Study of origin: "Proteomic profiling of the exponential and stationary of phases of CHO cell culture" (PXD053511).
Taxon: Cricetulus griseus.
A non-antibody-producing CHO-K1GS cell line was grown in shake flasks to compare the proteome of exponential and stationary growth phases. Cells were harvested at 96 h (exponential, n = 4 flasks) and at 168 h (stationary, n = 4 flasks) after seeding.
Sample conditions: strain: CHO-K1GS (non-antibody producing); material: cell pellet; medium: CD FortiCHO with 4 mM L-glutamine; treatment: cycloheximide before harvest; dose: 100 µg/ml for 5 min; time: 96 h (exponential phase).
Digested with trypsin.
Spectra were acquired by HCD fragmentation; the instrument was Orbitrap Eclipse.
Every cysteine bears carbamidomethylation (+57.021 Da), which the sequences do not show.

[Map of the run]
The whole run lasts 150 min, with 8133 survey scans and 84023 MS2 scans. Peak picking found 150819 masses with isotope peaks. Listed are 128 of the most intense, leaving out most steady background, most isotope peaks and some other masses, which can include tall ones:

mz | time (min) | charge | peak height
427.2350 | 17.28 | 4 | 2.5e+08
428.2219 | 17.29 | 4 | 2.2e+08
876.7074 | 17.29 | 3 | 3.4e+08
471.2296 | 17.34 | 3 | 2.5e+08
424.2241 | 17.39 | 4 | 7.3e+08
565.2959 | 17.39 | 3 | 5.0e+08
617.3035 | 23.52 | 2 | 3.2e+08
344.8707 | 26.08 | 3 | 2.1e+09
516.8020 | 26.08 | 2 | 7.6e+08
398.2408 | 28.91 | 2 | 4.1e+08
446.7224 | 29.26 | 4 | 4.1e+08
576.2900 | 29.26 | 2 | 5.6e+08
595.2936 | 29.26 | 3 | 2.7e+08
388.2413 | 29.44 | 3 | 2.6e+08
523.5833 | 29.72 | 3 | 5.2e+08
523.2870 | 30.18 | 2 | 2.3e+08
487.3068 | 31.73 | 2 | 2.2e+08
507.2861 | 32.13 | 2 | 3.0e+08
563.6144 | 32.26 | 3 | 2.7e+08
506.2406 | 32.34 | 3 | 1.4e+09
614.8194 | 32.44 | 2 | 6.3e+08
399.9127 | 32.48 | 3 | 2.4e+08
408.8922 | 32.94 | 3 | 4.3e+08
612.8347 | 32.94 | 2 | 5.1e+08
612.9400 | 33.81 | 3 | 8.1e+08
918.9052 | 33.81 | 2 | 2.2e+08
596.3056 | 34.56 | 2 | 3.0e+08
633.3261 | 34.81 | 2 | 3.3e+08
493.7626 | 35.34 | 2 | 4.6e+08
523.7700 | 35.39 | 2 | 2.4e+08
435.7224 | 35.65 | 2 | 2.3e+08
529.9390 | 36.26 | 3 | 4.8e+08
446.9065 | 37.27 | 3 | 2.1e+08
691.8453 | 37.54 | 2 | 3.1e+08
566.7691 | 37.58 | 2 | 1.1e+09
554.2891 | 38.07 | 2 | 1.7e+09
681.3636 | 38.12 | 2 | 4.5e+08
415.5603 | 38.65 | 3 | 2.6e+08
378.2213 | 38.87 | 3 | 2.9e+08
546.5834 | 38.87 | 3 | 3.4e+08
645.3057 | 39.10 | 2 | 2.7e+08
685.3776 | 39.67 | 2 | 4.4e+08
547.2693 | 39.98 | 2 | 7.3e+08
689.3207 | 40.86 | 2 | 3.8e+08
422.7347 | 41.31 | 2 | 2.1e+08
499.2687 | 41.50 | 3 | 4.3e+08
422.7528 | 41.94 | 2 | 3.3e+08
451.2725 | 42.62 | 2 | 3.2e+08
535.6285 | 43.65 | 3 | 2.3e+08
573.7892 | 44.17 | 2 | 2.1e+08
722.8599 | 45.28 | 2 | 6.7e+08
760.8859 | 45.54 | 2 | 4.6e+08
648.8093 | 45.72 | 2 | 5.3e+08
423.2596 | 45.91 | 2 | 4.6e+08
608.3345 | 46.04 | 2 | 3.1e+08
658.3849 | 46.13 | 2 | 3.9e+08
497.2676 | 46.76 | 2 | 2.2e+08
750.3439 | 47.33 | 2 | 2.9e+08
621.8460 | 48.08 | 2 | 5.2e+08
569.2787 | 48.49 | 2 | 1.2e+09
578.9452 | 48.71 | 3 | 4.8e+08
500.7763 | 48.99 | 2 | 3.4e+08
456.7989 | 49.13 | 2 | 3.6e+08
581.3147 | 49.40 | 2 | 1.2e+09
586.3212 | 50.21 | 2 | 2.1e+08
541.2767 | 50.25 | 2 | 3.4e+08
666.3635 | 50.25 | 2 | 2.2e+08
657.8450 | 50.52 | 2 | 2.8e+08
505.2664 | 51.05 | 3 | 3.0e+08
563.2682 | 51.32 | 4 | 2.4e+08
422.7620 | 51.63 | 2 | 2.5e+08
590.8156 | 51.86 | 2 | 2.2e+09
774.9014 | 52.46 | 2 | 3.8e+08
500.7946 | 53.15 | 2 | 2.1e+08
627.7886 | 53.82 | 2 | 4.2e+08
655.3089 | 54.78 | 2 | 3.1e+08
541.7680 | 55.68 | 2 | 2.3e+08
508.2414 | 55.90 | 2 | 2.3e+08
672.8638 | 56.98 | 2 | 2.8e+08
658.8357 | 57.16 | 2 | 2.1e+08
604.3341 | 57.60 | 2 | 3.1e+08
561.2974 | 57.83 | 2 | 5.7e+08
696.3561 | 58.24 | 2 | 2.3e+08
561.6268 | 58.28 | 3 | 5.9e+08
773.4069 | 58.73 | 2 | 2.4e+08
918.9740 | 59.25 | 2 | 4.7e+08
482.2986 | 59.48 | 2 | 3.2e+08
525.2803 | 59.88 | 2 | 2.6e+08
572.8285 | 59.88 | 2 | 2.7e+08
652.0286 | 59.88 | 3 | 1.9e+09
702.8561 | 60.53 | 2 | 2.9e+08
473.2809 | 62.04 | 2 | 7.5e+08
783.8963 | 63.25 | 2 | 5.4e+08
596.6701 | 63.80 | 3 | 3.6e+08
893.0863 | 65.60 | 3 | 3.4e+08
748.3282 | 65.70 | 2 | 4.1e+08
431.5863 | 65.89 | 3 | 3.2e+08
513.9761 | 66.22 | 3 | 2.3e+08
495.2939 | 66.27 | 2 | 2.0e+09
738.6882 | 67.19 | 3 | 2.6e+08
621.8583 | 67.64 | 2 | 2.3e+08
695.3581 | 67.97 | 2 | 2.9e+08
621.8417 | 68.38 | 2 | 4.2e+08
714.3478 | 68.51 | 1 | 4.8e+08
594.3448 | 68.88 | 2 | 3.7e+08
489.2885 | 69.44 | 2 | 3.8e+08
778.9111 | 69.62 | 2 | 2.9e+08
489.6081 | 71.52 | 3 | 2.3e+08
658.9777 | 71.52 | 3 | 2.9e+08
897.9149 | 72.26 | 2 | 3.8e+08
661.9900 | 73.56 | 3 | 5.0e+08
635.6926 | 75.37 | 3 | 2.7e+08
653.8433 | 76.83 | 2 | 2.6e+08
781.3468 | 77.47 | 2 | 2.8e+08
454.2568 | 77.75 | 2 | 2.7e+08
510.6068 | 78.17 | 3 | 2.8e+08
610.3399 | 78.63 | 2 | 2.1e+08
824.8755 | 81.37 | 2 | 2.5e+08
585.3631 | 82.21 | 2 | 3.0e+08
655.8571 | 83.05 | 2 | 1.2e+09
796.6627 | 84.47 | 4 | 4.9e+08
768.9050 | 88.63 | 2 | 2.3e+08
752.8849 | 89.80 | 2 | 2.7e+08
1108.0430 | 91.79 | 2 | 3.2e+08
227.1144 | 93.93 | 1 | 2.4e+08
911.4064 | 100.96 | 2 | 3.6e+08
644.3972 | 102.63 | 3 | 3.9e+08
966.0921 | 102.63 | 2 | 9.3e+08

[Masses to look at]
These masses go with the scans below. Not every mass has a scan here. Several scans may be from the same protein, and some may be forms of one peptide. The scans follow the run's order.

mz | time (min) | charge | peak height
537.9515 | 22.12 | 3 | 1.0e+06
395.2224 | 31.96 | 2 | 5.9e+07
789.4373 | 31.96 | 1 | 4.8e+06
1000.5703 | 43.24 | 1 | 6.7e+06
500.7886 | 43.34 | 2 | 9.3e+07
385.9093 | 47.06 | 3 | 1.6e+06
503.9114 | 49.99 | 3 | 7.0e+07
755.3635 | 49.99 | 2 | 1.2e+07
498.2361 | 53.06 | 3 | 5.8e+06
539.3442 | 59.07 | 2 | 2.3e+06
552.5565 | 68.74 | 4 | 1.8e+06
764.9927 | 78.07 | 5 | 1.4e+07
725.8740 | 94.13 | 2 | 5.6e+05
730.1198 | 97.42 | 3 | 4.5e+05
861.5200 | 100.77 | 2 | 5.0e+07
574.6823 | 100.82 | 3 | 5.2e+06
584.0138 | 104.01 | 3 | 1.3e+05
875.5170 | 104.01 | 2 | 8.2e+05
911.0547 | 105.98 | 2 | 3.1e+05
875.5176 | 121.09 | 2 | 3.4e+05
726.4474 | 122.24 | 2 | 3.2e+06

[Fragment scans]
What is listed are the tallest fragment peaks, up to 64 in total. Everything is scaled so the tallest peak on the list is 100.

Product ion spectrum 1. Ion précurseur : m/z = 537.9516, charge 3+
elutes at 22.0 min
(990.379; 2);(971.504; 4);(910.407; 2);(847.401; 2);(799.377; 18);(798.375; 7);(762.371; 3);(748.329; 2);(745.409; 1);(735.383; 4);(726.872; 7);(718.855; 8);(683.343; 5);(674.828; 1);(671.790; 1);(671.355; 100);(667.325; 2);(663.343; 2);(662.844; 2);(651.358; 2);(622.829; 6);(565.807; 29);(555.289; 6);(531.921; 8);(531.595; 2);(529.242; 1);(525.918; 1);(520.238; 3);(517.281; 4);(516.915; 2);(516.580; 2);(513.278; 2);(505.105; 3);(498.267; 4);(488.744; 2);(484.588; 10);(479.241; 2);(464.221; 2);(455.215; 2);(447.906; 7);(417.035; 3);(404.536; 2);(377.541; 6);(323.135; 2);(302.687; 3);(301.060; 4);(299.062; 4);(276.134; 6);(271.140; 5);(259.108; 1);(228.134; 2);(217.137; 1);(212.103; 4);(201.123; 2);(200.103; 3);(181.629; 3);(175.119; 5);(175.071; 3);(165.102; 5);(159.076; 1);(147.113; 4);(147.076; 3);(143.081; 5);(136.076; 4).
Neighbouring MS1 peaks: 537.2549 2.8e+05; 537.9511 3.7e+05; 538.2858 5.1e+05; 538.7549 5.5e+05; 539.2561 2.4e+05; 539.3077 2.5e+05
Fragment ions: {"175.119": "y1 +R", "651.358": "y6", "517.281": "y9^2+ +PER", "565.807": "y10^2+ +P", "622.829": "y11^2+ +N", "671.355": "y12^2+ +P", "447.906": "y12^3+", "735.383": "y13^2+ +Q", "143.081": "b2 +AA", "271.140": "b3 +Q", "662.844": "y12-17^2+", "726.872": "y13-17^2+", "464.221": "b5-18", "200.103": "internal AQ", "212.103": "internal PN", "663.343": "y12-17^2+ M+1"}
Possible peptides: {"AAQPNPPERPGPPQR": "99%"}
From: Disintegrin and metalloproteinase domain-containing protein 15 isoform X3 (Adam15, A0A9J7H8T3)

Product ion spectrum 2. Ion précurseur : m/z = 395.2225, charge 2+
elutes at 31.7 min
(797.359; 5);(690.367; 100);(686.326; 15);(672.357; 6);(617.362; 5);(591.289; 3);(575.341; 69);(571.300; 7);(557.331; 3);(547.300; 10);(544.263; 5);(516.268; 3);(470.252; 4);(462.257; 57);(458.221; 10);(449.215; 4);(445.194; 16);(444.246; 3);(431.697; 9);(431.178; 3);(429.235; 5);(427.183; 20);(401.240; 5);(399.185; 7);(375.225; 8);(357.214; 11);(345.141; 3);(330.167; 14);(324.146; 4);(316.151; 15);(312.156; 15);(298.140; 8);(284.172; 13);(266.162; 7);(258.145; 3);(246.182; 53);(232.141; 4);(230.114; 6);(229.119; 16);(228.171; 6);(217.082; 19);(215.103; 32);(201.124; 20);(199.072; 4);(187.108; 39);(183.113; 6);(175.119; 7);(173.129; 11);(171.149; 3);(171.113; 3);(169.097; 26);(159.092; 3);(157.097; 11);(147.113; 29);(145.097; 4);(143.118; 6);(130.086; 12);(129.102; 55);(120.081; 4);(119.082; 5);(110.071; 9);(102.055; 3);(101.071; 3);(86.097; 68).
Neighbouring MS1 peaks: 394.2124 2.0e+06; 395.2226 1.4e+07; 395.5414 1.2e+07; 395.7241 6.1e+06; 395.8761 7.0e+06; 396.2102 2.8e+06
Fragment ions: {"147.113": "y1 +K", "246.182": "y2 +V", "375.225": "y3 +E", "462.257": "y4 +S", "575.341": "y5 +I", "690.367": "y6 +D", "215.103": "b2 +VD", "544.263": "b5 +ISE", "129.102": "y1-18", "130.086": "y1-17", "228.171": "y2-18", "357.214": "y3-18", "444.246": "y4-18", "557.331": "y5-18", "672.357": "y6-18", "187.108": "a2", "516.268": "a5", "173.129": "internal IS-28", "183.113": "internal IS-18", "199.072": "internal SE-18", "201.124": "internal IS", "217.082": "internal SE", "229.119": "internal DI", "298.140": "internal DIS-18", "312.156": "internal ISE-18", "316.151": "internal DIS", "330.167": "internal ISE", "429.235": "internal ISEV", "445.194": "internal DISE", "86.097": "imm L/I", "102.055": "imm E"}
Possible peptides: {"VDISEVK": "99%"}
From: 60S ribosomal protein L6 (LOC100770677, A0A3L7HPP8)

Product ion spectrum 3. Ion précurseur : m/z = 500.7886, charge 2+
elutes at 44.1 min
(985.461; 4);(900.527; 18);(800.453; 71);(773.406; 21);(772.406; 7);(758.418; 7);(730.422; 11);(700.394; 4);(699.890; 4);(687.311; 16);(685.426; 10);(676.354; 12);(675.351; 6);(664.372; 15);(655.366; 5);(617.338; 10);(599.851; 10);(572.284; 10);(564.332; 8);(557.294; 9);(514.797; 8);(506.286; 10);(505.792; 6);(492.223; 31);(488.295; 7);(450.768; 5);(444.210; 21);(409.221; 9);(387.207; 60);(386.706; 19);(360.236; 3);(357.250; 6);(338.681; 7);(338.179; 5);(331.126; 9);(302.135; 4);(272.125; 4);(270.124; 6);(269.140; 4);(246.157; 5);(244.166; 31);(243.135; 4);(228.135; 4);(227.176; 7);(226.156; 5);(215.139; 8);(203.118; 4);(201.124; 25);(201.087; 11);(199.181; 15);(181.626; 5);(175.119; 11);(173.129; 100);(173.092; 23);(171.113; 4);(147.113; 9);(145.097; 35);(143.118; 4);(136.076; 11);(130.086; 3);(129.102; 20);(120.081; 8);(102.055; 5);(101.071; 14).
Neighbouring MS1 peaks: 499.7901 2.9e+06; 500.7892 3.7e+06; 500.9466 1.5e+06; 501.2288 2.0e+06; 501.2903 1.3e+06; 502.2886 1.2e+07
Fragment ions: {"147.113": "y1 +K", "244.166": "y2 +P", "357.250": "y3 +L", "685.426": "y6 +SQL", "800.453": "y7 +D", "201.124": "b2 +TV", "129.102": "y1-18", "130.086": "y1-17", "226.156": "y2-18", "173.129": "a2", "331.126": "internal DSQ", "444.210": "internal DSQL", "101.071": "imm Q"}
Possible peptides: {"TVDSQLLPK": "99%"}
From: 60S ribosomal protein L6 (LOC100770677, A0A3L7HPP8)
Further peaks fit a co-eluting peptide: TAEAVQGLLEQGRK (3+), giving b2 173.092, b3 302.135, y3 360.236, y4 488.295, y5 617.338, y6 730.422, y8 900.527

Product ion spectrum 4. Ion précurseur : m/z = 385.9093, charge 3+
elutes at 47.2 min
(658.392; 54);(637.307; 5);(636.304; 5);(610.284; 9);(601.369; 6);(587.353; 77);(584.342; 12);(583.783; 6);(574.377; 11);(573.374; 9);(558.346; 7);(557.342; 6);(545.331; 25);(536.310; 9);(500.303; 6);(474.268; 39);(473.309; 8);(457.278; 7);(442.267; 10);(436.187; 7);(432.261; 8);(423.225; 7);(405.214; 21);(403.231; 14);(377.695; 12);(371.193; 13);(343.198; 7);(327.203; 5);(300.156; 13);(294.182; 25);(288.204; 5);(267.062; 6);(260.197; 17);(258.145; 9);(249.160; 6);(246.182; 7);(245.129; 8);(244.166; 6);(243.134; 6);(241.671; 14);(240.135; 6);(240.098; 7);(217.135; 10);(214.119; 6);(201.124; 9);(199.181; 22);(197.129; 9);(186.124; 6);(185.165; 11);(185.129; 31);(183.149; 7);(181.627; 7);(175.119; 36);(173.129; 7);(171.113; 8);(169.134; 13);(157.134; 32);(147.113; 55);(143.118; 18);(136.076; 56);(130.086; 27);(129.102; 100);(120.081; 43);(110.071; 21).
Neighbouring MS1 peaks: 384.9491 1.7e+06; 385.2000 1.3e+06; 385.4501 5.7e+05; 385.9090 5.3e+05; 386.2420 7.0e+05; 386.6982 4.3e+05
Fragment ions: {"147.113": "y1 +K", "260.197": "y2 +L", "473.309": "y4 +NV", "601.369": "y5 +Q", "343.198": "b3 +VKD", "442.267": "b4 +V", "129.102": "y1-18", "130.086": "y1-17", "584.342": "y5-17"}
Possible peptides: {"VKDVLQNVLK": "90%"}
From: ATP-dependent DNA helicase (Recql, G3HH18)

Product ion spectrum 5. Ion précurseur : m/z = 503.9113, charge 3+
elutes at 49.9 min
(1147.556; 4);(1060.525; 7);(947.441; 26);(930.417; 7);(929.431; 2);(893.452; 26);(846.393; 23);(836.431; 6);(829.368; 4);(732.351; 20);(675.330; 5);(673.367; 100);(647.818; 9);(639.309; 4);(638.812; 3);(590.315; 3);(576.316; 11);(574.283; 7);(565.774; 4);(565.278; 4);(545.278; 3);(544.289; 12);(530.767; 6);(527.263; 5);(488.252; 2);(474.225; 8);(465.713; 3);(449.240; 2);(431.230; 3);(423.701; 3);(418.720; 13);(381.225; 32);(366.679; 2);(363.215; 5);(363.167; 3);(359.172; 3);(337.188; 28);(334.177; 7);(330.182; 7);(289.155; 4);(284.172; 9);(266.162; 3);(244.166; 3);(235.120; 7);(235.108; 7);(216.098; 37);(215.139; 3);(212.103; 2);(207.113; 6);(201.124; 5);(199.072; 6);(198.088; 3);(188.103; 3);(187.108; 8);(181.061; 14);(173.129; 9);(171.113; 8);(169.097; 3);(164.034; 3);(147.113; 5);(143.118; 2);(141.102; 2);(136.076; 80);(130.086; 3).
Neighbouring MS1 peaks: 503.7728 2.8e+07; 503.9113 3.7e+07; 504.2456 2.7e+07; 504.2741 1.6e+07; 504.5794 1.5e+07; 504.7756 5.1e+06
Fragment ions: {"147.113": "y1 +K", "284.172": "y2 +H", "381.225": "y3 +P", "544.289": "y4 +Y", "675.330": "y5 +M", "732.351": "y6 +G", "366.679": "y6^2+", "846.393": "y7 +N", "423.701": "y7^2+", "947.441": "y8 +T", "474.225": "y8^2+", "1060.525": "y9 +L", "530.767": "y9^2+", "1147.556": "y10 +S", "574.283": "y10^2+", "647.818": "y11^2+ +F", "216.098": "b2 +SQ", "363.167": "b3 +F", "130.086": "y1-17", "266.162": "y2-18", "363.215": "y3-18", "527.263": "y4-17", "829.368": "y7-17", "929.431": "y8-18", "930.417": "y8-17", "465.713": "y8-17^2+", "565.278": "y10-18^2+", "565.774": "y10-17^2+", "638.812": "y11-18^2+", "639.309": "y11-17^2+", "198.088": "b2-18", "199.072": "b2-17", "545.278": "b5-18", "188.103": "a2", "173.129": "internal SL-28", "201.124": "internal SL", "207.113": "internal FS-28", "215.139": "internal LT", "235.108": "internal FS", "235.120": "internal PH", "449.240": "internal FSLT", "136.076": "imm Y"}
Possible peptides: {"SQFSLTNGMYPHK": "99%"}
From: 60S ribosomal protein L6 (LOC100770677, A0A3L7HPP8)
Further peaks fit a co-eluting peptide: IGYPAPNFK (2+), giving b2 171.113, b3 334.177, b4 431.230, y5 576.316, y6 673.367, y7 836.431, y8 893.452

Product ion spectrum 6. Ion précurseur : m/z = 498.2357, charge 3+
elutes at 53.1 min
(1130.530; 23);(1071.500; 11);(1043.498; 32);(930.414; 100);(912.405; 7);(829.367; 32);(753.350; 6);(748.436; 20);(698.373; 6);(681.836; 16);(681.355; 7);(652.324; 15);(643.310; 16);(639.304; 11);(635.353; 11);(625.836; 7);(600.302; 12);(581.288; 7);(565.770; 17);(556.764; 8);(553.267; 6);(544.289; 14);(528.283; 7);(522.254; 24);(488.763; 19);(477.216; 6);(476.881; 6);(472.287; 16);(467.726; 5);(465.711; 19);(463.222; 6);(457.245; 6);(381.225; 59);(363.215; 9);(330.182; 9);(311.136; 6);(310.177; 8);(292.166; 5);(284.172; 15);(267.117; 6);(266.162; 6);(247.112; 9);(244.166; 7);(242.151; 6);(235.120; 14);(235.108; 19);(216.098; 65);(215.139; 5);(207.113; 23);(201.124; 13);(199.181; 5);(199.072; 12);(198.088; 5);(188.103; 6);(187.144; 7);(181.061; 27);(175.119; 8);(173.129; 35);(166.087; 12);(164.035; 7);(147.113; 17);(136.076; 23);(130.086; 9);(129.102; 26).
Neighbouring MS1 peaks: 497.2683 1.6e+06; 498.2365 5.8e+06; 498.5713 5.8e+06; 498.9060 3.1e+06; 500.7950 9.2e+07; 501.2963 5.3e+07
Against scan 5, this peptide measures about 17.03 Da lighter. Recurring here: scan 5's b2, y1, y2, y3 and y4. Moved by the same mass, divided by the ion's charge: scan 5's y7 to 829.367, y8 to 930.414, y8^2+ to 465.711, y9 to 1043.498, y9^2+ to 522.254.
Fragment ions: {"147.113": "y1 +K", "284.172": "y2 +H", "381.225": "y3 +P", "544.289": "y4 +Y", "829.367": "y7 +N(-17.03)GM", "930.414": "y8 +T", "465.711": "y8^2+", "1043.498": "y9 +L", "522.254": "y9^2+", "1130.530": "y10 +S", "565.770": "y10^2+", "639.304": "y11^2+ +F", "216.098": "b2 +SQ", "129.102": "y1-18", "130.086": "y1-17", "266.162": "y2-18", "363.215": "y3-18", "912.405": "y8-18", "556.764": "y10-18^2+", "198.088": "b2-18", "199.072": "b2-17", "188.103": "a2", "173.129": "internal SL-28", "187.144": "internal LT-28", "201.124": "internal SL", "207.113": "internal FS-28", "215.139": "internal LT", "235.108": "internal FS", "235.120": "internal PH", "136.076": "imm Y"}
Possible peptides: {"SQFSLTN(-17.03)GMYPHK": "70%", "something unlisted": "30%"}
From: 60S ribosomal protein L6 (LOC100770677, A0A3L7HPP8), if the peptide is right

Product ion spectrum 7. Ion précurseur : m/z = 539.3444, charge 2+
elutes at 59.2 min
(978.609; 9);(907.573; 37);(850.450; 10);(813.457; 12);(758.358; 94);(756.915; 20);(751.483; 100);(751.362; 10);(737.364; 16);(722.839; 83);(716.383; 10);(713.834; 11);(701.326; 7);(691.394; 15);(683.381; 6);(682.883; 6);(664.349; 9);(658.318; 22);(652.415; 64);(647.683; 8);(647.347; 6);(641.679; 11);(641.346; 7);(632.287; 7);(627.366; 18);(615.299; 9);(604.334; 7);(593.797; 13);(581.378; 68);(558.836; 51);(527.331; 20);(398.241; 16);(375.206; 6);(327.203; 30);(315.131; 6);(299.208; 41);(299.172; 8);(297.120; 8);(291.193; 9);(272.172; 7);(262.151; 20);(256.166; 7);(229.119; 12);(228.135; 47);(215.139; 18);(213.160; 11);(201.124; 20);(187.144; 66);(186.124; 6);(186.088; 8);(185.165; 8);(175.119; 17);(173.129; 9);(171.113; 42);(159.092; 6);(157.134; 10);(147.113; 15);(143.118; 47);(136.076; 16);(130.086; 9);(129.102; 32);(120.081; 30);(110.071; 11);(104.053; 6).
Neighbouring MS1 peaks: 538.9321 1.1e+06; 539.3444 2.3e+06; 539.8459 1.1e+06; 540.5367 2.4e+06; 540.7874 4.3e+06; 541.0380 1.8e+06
Fragment ions: {"175.119": "y1 +R", "272.172": "y2 +P", "581.378": "y5 +PVL", "291.193": "y5^2+", "652.415": "y6 +A", "751.483": "y7 +V", "907.573": "y9 +GV", "978.609": "y10 +A", "171.113": "b2 +VA", "228.135": "b3 +G", "327.203": "b4 +V", "143.118": "a2", "299.208": "a4", "256.166": "internal GVV"}
Possible peptides: {"VAGVVAPVLPR": "99%"}
From: ATP-dependent DNA helicase (Recql, G3HH18)

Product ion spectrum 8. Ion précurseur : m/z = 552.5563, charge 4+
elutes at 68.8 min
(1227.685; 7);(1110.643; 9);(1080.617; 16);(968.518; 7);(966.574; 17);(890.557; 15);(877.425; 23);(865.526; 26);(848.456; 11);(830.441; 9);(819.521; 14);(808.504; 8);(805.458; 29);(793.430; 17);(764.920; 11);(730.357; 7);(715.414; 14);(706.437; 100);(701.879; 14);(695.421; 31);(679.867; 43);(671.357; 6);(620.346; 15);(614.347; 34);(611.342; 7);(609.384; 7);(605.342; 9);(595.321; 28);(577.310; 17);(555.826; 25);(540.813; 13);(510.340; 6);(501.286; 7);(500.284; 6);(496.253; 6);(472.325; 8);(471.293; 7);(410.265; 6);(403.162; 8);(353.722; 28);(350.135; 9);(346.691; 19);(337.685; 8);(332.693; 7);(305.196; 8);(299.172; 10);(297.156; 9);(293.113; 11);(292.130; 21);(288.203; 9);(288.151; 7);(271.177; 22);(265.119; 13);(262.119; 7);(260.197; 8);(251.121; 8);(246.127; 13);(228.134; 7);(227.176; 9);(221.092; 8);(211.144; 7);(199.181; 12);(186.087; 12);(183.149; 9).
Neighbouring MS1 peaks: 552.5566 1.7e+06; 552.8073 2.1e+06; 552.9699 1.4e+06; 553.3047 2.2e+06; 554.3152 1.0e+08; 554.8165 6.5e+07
Fragment ions: none made
Possible peptides: no reliable match
A peptide near this m/z would explain some peaks: AGGLMFNTGIGQHILK (3+), giving b3 186.087, y2 260.197, b4 299.172, y4 510.340, y6 695.421, y7 808.504, y8 865.526, y9 966.574, y10 1080.617, y11 1227.685

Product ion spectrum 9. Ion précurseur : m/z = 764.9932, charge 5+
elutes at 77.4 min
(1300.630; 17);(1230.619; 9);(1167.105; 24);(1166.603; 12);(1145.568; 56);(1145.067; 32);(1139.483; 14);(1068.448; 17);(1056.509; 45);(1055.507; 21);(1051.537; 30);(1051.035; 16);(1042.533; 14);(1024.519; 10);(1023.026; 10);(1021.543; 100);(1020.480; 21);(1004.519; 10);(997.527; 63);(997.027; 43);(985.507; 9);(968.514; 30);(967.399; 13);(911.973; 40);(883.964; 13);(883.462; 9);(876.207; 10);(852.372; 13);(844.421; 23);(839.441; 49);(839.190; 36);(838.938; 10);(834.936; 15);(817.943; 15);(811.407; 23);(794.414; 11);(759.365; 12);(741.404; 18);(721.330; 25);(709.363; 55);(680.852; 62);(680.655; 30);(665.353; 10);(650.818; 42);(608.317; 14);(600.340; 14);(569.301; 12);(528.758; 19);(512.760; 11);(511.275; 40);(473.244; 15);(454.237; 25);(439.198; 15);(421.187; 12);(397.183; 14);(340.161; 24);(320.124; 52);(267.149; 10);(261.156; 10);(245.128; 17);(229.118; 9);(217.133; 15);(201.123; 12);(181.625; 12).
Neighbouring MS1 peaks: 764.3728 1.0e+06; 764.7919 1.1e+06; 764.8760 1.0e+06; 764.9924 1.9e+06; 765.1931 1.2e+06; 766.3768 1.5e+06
Fragment ions: none made
Possible peptides: not identified

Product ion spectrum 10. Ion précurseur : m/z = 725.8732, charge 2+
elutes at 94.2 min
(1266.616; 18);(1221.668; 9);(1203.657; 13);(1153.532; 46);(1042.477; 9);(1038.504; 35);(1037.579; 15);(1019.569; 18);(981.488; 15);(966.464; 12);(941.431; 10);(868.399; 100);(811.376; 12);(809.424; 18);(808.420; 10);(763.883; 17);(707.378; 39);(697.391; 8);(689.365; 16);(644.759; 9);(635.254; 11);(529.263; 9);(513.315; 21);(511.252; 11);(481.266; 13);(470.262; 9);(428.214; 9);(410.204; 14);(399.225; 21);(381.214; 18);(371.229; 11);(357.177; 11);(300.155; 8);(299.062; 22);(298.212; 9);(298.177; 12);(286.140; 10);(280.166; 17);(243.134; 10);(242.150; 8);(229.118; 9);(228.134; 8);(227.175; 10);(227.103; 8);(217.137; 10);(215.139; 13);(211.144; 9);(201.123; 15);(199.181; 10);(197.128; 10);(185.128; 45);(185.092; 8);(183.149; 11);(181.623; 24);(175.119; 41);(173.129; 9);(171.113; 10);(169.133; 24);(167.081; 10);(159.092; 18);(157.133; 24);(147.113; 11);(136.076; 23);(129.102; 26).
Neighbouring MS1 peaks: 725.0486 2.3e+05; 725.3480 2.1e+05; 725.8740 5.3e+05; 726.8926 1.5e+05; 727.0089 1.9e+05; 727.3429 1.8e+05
Fragment ions: {"175.119": "y1 +R", "811.376": "y6", "868.399": "y7 +G", "981.488": "y8 +I", "1038.504": "y9 +G", "1153.532": "y10 +D", "1266.616": "y11 +L", "185.128": "b2 +AL", "298.212": "b3 +L", "470.262": "b5 +DG", "157.133": "a2", "228.134": "internal GIG", "286.140": "internal LDG", "399.225": "internal LLDG"}
Possible peptides: {"ALLDGIGSCLFER": "99%"}
From: Disintegrin and metalloproteinase domain-containing protein 15 isoform X3 (Adam15, A0A9J7H8T3)

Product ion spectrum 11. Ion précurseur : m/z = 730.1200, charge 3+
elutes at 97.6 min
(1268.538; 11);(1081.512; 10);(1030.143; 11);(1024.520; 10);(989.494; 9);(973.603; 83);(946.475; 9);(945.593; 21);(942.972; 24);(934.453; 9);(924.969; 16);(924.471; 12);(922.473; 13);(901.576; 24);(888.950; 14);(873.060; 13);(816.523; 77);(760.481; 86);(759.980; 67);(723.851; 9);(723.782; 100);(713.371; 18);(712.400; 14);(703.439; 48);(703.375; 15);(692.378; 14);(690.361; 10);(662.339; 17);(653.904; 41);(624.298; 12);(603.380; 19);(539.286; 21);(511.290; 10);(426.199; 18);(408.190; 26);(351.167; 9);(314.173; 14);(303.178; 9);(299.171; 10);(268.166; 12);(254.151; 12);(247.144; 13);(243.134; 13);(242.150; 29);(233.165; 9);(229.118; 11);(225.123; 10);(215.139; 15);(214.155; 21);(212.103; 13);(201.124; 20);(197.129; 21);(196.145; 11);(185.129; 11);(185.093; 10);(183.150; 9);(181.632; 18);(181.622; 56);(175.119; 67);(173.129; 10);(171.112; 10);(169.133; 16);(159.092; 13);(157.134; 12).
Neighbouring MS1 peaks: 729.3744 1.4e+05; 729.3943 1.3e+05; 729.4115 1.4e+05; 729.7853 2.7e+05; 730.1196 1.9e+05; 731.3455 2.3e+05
Fragment ions: {"175.119": "y1 +R", "603.380": "y11^2+", "653.904": "y12^2+ +T", "703.439": "y13^2+ +V", "759.980": "y14^2+ +L", "816.523": "y15^2+ +L", "873.060": "y16^2+ +L", "901.576": "y17^2+ +G", "973.603": "y19^2+ +GS", "1030.143": "y20^2+ +L", "242.150": "b2 +QL", "299.171": "b3 +G", "225.123": "b2-17", "426.199": "b5-17", "539.286": "b6-17", "214.155": "a2", "723.782": "prec-18^3+", "157.134": "internal LA-28", "169.133": "internal VP-28", "171.112": "internal LG", "173.129": "internal VT-28", "185.129": "internal LA", "197.129": "internal VP", "201.124": "internal VT", "268.166": "internal GPL", "760.481": "y14^2+ M+1"}
Possible peptides: {"QLGSGLLLVTGPLALNRVPLR selected as M+1": "99%"}
From: 60S ribosomal protein L6 (LOC100770677, A0A3L7HPP8)

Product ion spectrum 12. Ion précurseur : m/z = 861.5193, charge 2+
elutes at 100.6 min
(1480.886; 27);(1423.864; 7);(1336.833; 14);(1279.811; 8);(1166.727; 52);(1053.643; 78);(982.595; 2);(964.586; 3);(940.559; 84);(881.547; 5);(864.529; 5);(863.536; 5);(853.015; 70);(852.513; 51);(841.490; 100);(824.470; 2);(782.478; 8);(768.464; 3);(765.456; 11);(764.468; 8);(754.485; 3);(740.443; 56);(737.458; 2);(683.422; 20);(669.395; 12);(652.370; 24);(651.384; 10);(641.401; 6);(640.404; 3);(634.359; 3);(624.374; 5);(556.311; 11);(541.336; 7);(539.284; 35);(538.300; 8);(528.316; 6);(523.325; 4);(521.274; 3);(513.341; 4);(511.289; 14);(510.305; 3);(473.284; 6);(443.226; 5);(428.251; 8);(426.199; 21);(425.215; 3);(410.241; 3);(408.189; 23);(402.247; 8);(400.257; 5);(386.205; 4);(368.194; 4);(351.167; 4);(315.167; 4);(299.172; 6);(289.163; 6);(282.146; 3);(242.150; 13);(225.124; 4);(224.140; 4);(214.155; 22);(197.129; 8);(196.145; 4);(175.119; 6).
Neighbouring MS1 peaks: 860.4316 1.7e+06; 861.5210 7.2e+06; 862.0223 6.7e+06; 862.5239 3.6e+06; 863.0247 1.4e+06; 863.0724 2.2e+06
Fragment ions: {"175.119": "y1 +R", "289.163": "y2 +N", "402.247": "y3 +L", "473.284": "y4 +A", "683.422": "y6 +PL", "740.443": "y7 +G", "841.490": "y8 +T", "940.559": "y9 +V", "1053.643": "y10 +L", "1166.727": "y11 +L", "1279.811": "y12 +L", "640.404": "y12^2+", "1336.833": "y13 +G", "1423.864": "y14 +S", "1480.886": "y15 +G", "242.150": "b2 +QL", "299.172": "b3 +G", "386.205": "b4 +S", "443.226": "b5 +G", "556.311": "b6 +L", "669.395": "b7 +L", "782.478": "b8 +L", "881.547": "b9 +V", "982.595": "b10 +T", "824.470": "y8-17", "224.140": "b2-18", "225.124": "b2-17", "282.146": "b3-17", "368.194": "b4-18", "425.215": "b5-18", "426.199": "b5-17", "538.300": "b6-18", "539.284": "b6-17", "651.384": "b7-18", "652.370": "b7-17", "764.468": "b8-18", "765.456": "b8-17", "863.536": "b9-18", "864.529": "b9-17", "964.586": "b10-18", "214.155": "a2", "528.316": "a6", "641.401": "a7", "754.485": "a8", "852.513": "prec-18^2+", "315.167": "internal LGSG", "853.015": "prec-18^2+ M+1"}
Possible peptides: {"QLGSGLLLVTGPLALNR": "99%"}
From: 60S ribosomal protein L6 (LOC100770677, A0A3L7HPP8)

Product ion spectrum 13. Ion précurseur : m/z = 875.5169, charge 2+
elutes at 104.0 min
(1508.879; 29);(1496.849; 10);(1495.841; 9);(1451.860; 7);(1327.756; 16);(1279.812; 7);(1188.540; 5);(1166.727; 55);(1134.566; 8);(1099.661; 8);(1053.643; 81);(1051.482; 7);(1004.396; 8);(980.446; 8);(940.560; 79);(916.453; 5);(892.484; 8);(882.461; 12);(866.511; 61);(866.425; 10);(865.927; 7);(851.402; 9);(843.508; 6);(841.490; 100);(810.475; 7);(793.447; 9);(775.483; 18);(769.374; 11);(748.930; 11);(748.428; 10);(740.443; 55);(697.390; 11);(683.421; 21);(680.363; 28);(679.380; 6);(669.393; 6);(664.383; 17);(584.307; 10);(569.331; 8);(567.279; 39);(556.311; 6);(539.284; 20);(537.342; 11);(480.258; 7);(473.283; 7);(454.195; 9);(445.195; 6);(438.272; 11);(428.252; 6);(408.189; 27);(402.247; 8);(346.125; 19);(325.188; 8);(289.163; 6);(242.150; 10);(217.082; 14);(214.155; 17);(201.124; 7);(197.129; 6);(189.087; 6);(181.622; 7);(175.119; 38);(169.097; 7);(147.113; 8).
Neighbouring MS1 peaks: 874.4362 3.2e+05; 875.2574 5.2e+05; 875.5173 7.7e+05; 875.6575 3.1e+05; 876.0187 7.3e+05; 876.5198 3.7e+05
Relative to scan 12, the neutral mass is about 28.00 Da heavier. The peaks in common include scan 12's y4, y6, y7, y8, y9, y10, y11 and y12. Moved by the same mass: that scan's b6 to 584.307, b7 to 697.390, b8 to 810.475, y14 to 1451.860, y15 to 1508.879.
Fragment ions: {"175.119": "y1 +R", "289.163": "y2 +N", "402.247": "y3 +L", "473.283": "y4 +A", "683.421": "y6 +PL", "740.443": "y7 +G", "841.490": "y8 +T", "940.560": "y9 +V", "1053.643": "y10 +L", "1166.727": "y11 +L", "1279.812": "y12 +L", "1451.860": "y14 +S(+27.99)G", "1508.879": "y15 +G", "242.150": "b2 +QL", "584.307": "b6", "697.390": "b7 +L", "810.475": "b8 +L", "454.195": "b5-17", "567.279": "b6-17", "679.380": "b7-18", "680.363": "b7-17", "793.447": "b8-17", "214.155": "a2", "556.311": "a6", "669.393": "a7", "866.511": "prec-18^2+", "201.124": "internal VT"}
Possible peptides: {"QLGS(+27.99)GLLLVTGPLALNR": "90%"}
From: 60S ribosomal protein L6 (LOC100770677, A0A3L7HPP8)

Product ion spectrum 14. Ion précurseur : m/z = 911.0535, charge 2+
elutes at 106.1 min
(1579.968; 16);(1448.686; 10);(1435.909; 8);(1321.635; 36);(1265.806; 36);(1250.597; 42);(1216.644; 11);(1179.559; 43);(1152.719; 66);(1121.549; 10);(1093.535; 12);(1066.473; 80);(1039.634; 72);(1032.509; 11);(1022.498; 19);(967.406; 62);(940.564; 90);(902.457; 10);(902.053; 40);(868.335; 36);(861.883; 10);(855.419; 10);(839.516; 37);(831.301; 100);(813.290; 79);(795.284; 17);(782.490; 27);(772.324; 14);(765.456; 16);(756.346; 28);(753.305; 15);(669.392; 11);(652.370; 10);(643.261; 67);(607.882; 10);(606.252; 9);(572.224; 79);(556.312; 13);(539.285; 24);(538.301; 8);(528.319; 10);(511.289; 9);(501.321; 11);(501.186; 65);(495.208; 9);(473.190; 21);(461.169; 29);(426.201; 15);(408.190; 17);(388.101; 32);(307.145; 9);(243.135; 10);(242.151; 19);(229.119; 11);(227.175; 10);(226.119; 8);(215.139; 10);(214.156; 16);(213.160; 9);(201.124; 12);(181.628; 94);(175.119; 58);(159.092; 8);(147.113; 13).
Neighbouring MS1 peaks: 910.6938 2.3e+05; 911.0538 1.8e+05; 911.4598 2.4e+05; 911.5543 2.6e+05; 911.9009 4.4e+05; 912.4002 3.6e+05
Compared with scan 12, this peptide measures about 99.07 Da heavier. Recurring here: that scan's b2, b6, b7 and b8. Shifted by that mass: scan 12's y3 to 501.321 (y4 here), y7 to 839.516 (y8 here), y8 to 940.564 (y9 here), y10 to 1152.719 (y11 here), y11 to 1265.806 (y12 here).
Fragment ions: {"501.321": "y4", "839.516": "y8", "940.564": "y9 +T", "1152.719": "y11 +LV", "1265.806": "y12 +L", "1435.909": "y14 +GL", "1579.968": "y16 +GS", "242.151": "b2 +QL", "556.312": "b6", "669.392": "b7 +L", "782.490": "b8 +L", "1039.634": "b11 +VTG", "426.201": "b5-17", "538.301": "b6-18", "539.285": "b6-17", "652.370": "b7-17", "765.456": "b8-17", "214.156": "a2", "528.319": "a6", "902.053": "prec-18^2+"}
Possible peptides: {"QLGSGLLLVTGPLALNRV": "99%"}
From: 60S ribosomal protein L6 (LOC100770677, A0A3L7HPP8)

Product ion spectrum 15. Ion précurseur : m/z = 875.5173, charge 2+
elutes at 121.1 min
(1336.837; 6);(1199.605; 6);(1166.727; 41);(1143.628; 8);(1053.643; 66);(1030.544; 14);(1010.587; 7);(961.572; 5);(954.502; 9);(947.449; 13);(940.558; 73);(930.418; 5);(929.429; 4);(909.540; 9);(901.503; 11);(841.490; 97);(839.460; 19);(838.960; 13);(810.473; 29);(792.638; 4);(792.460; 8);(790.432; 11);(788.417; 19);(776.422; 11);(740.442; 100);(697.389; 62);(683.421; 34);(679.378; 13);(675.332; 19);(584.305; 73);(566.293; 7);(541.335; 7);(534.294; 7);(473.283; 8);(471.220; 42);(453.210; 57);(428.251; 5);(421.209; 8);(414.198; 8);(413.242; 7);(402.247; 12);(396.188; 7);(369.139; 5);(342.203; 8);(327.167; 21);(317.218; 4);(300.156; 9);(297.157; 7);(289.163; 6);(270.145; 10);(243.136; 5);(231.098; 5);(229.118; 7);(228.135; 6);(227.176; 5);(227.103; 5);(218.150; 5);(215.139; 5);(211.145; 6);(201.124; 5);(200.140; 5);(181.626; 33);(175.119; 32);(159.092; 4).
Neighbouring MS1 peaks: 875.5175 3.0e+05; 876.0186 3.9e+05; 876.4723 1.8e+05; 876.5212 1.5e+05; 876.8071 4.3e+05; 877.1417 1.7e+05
The same precursor as scan 13, but 17 min later. A modification may sit on another residue here, which would move the fragments between the two sites. Recurring here: that scan's y3, y4, y6, y7, y8, y9, y10 and y11.
Fragment ions: {"175.119": "y1 +R", "289.163": "y2 +N", "402.247": "y3 +L", "473.283": "y4 +A", "683.421": "y6 +PL", "740.442": "y7 +G", "841.490": "y8 +T", "940.558": "y9 +V", "1053.643": "y10 +L", "1166.727": "y11 +L", "1336.837": "y13 +GL", "270.145": "b2 +(+27.99)-QL", "327.167": "b3 +G", "414.198": "b4 +S", "471.220": "b5 +G", "584.305": "b6 +L", "697.389": "b7 +L", "810.473": "b8 +L", "909.540": "b9 +V", "1010.587": "b10 +T", "396.188": "b4-18", "453.210": "b5-18", "566.293": "b6-18", "679.378": "b7-18", "792.460": "b8-18", "200.140": "internal LN-28", "201.124": "internal VT", "211.145": "internal PL", "227.176": "internal LL", "228.135": "internal LN"}
Possible peptides: {"(+27.99)-QLGSGLLLVTGPLALNR": "90%"}
From: 60S ribosomal protein L6 (LOC100770677, A0A3L7HPP8)

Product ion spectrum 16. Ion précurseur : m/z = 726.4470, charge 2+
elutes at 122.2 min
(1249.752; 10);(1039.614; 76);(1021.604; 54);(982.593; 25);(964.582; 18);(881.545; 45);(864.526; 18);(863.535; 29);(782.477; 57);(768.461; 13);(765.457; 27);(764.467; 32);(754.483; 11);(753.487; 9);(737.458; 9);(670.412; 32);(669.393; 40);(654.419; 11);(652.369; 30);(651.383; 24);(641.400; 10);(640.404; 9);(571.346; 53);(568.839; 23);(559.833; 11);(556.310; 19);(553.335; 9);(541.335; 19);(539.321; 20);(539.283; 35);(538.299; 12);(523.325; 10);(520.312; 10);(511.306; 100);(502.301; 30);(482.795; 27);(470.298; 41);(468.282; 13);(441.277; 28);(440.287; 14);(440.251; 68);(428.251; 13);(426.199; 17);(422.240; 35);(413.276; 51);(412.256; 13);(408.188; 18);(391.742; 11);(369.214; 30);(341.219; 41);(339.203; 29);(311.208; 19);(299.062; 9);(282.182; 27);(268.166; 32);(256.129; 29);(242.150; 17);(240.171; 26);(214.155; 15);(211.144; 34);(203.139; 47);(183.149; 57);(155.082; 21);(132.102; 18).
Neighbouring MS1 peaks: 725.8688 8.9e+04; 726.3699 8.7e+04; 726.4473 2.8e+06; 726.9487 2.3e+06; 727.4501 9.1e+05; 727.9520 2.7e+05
Relative to scan 12, the neutral mass is about 270.14 Da lighter. Recurring here: scan 12's b2, b6, b7, b8, b9 and b10. Shifted by that mass: that scan's y3 to 132.102 (y1 here), y4 to 203.139 (y2 here), y6 to 413.276 (y4 here), y7 to 470.298 (y5 here), y8 to 571.346 (y6 here).
Fragment ions: {"132.102": "y1 +L", "203.139": "y2 +A", "413.276": "y4 +PL", "470.298": "y5 +G", "571.346": "y6 +T", "670.412": "y7 +V", "242.150": "b2 +QL", "556.310": "b6", "669.393": "b7 +L", "782.477": "b8 +L", "881.545": "b9 +V", "982.593": "b10 +T", "1039.614": "b11 +G", "1249.752": "b13 +PL", "553.335": "y6-18", "426.199": "b5-17", "538.299": "b6-18", "539.283": "b6-17", "651.383": "b7-18", "652.369": "b7-17", "764.467": "b8-18", "765.457": "b8-17", "863.535": "b9-18", "864.526": "b9-17", "964.582": "b10-18", "1021.604": "b11-18", "214.155": "a2", "641.400": "a7", "754.483": "a8", "155.082": "internal GP", "183.149": "internal PL-28", "211.144": "internal PL", "256.129": "internal TGP", "268.166": "internal GPL", "282.182": "internal PLA", "339.203": "internal GPLA", "369.214": "internal TGPL"}
Possible peptides: {"QLGSGLLLVTGPLAL": "99%"}
From: 60S ribosomal protein L6 (LOC100770677, A0A3L7HPP8)

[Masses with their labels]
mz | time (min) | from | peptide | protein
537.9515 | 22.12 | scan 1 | AAQPNPPERPGPPQR | Adam15
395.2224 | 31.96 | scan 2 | VDISEVK | 60S ribosomal protein L6 (A0A3L7HPP8)
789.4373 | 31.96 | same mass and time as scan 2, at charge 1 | VDISEVK | 60S ribosomal protein L6 (A0A3L7HPP8)
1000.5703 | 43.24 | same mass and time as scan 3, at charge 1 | TVDSQLLPK | 60S ribosomal protein L6 (A0A3L7HPP8)
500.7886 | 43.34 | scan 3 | TVDSQLLPK | 60S ribosomal protein L6 (A0A3L7HPP8)
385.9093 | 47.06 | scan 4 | VKDVLQNVLK | Recql
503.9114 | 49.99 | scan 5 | SQFSLTNGMYPHK | 60S ribosomal protein L6 (A0A3L7HPP8)
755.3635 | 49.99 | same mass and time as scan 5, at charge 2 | SQFSLTNGMYPHK | 60S ribosomal protein L6 (A0A3L7HPP8)
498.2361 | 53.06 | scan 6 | SQFSLTN(-17.03)GMYPHK (uncertain) | 60S ribosomal protein L6 (A0A3L7HPP8), if the peptide is right
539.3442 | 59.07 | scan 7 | VAGVVAPVLPR | Recql
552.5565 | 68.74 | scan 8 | unassigned | -
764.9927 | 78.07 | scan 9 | unassigned | -
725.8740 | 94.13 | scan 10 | ALLDGIGSCLFER | Adam15
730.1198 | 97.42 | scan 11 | QLGSGLLLVTGPLALNRVPLR selected as M+1 | 60S ribosomal protein L6 (A0A3L7HPP8)
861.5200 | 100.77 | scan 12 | QLGSGLLLVTGPLALNR | 60S ribosomal protein L6 (A0A3L7HPP8)
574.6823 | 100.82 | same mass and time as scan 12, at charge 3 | QLGSGLLLVTGPLALNR | 60S ribosomal protein L6 (A0A3L7HPP8)
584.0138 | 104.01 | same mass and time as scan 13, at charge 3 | QLGS(+27.99)GLLLVTGPLALNR | 60S ribosomal protein L6 (A0A3L7HPP8)
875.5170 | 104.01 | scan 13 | QLGS(+27.99)GLLLVTGPLALNR | 60S ribosomal protein L6 (A0A3L7HPP8)
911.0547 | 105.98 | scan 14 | QLGSGLLLVTGPLALNRV | 60S ribosomal protein L6 (A0A3L7HPP8)
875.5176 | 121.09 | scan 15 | (+27.99)-QLGSGLLLVTGPLALNR | 60S ribosomal protein L6 (A0A3L7HPP8)
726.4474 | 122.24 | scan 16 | QLGSGLLLVTGPLAL | 60S ribosomal protein L6 (A0A3L7HPP8)

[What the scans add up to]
- Scans 1 and 10: 2 peptides of Disintegrin and metalloproteinase domain-containing protein 15 isoform X3 (Adam15, A0A9J7H8T3). These scans cover residues 402-414 and 738-752 of its 885 residues.
- Scans 2, 3, 5, 11, 12, 13, 14, 15 and 16: 7 peptides of 60S ribosomal protein L6 (LOC100770677, A0A3L7HPP8). These scans cover residues 170-190, 204-210, 255-263 and 276-288 of its 291 residues. Scan 6 may belong here too.
- Scans 4 and 7: 2 peptides of ATP-dependent DNA helicase (Recql, G3HH18). These scans cover residues 79-88 and 529-539 of its 648 residues.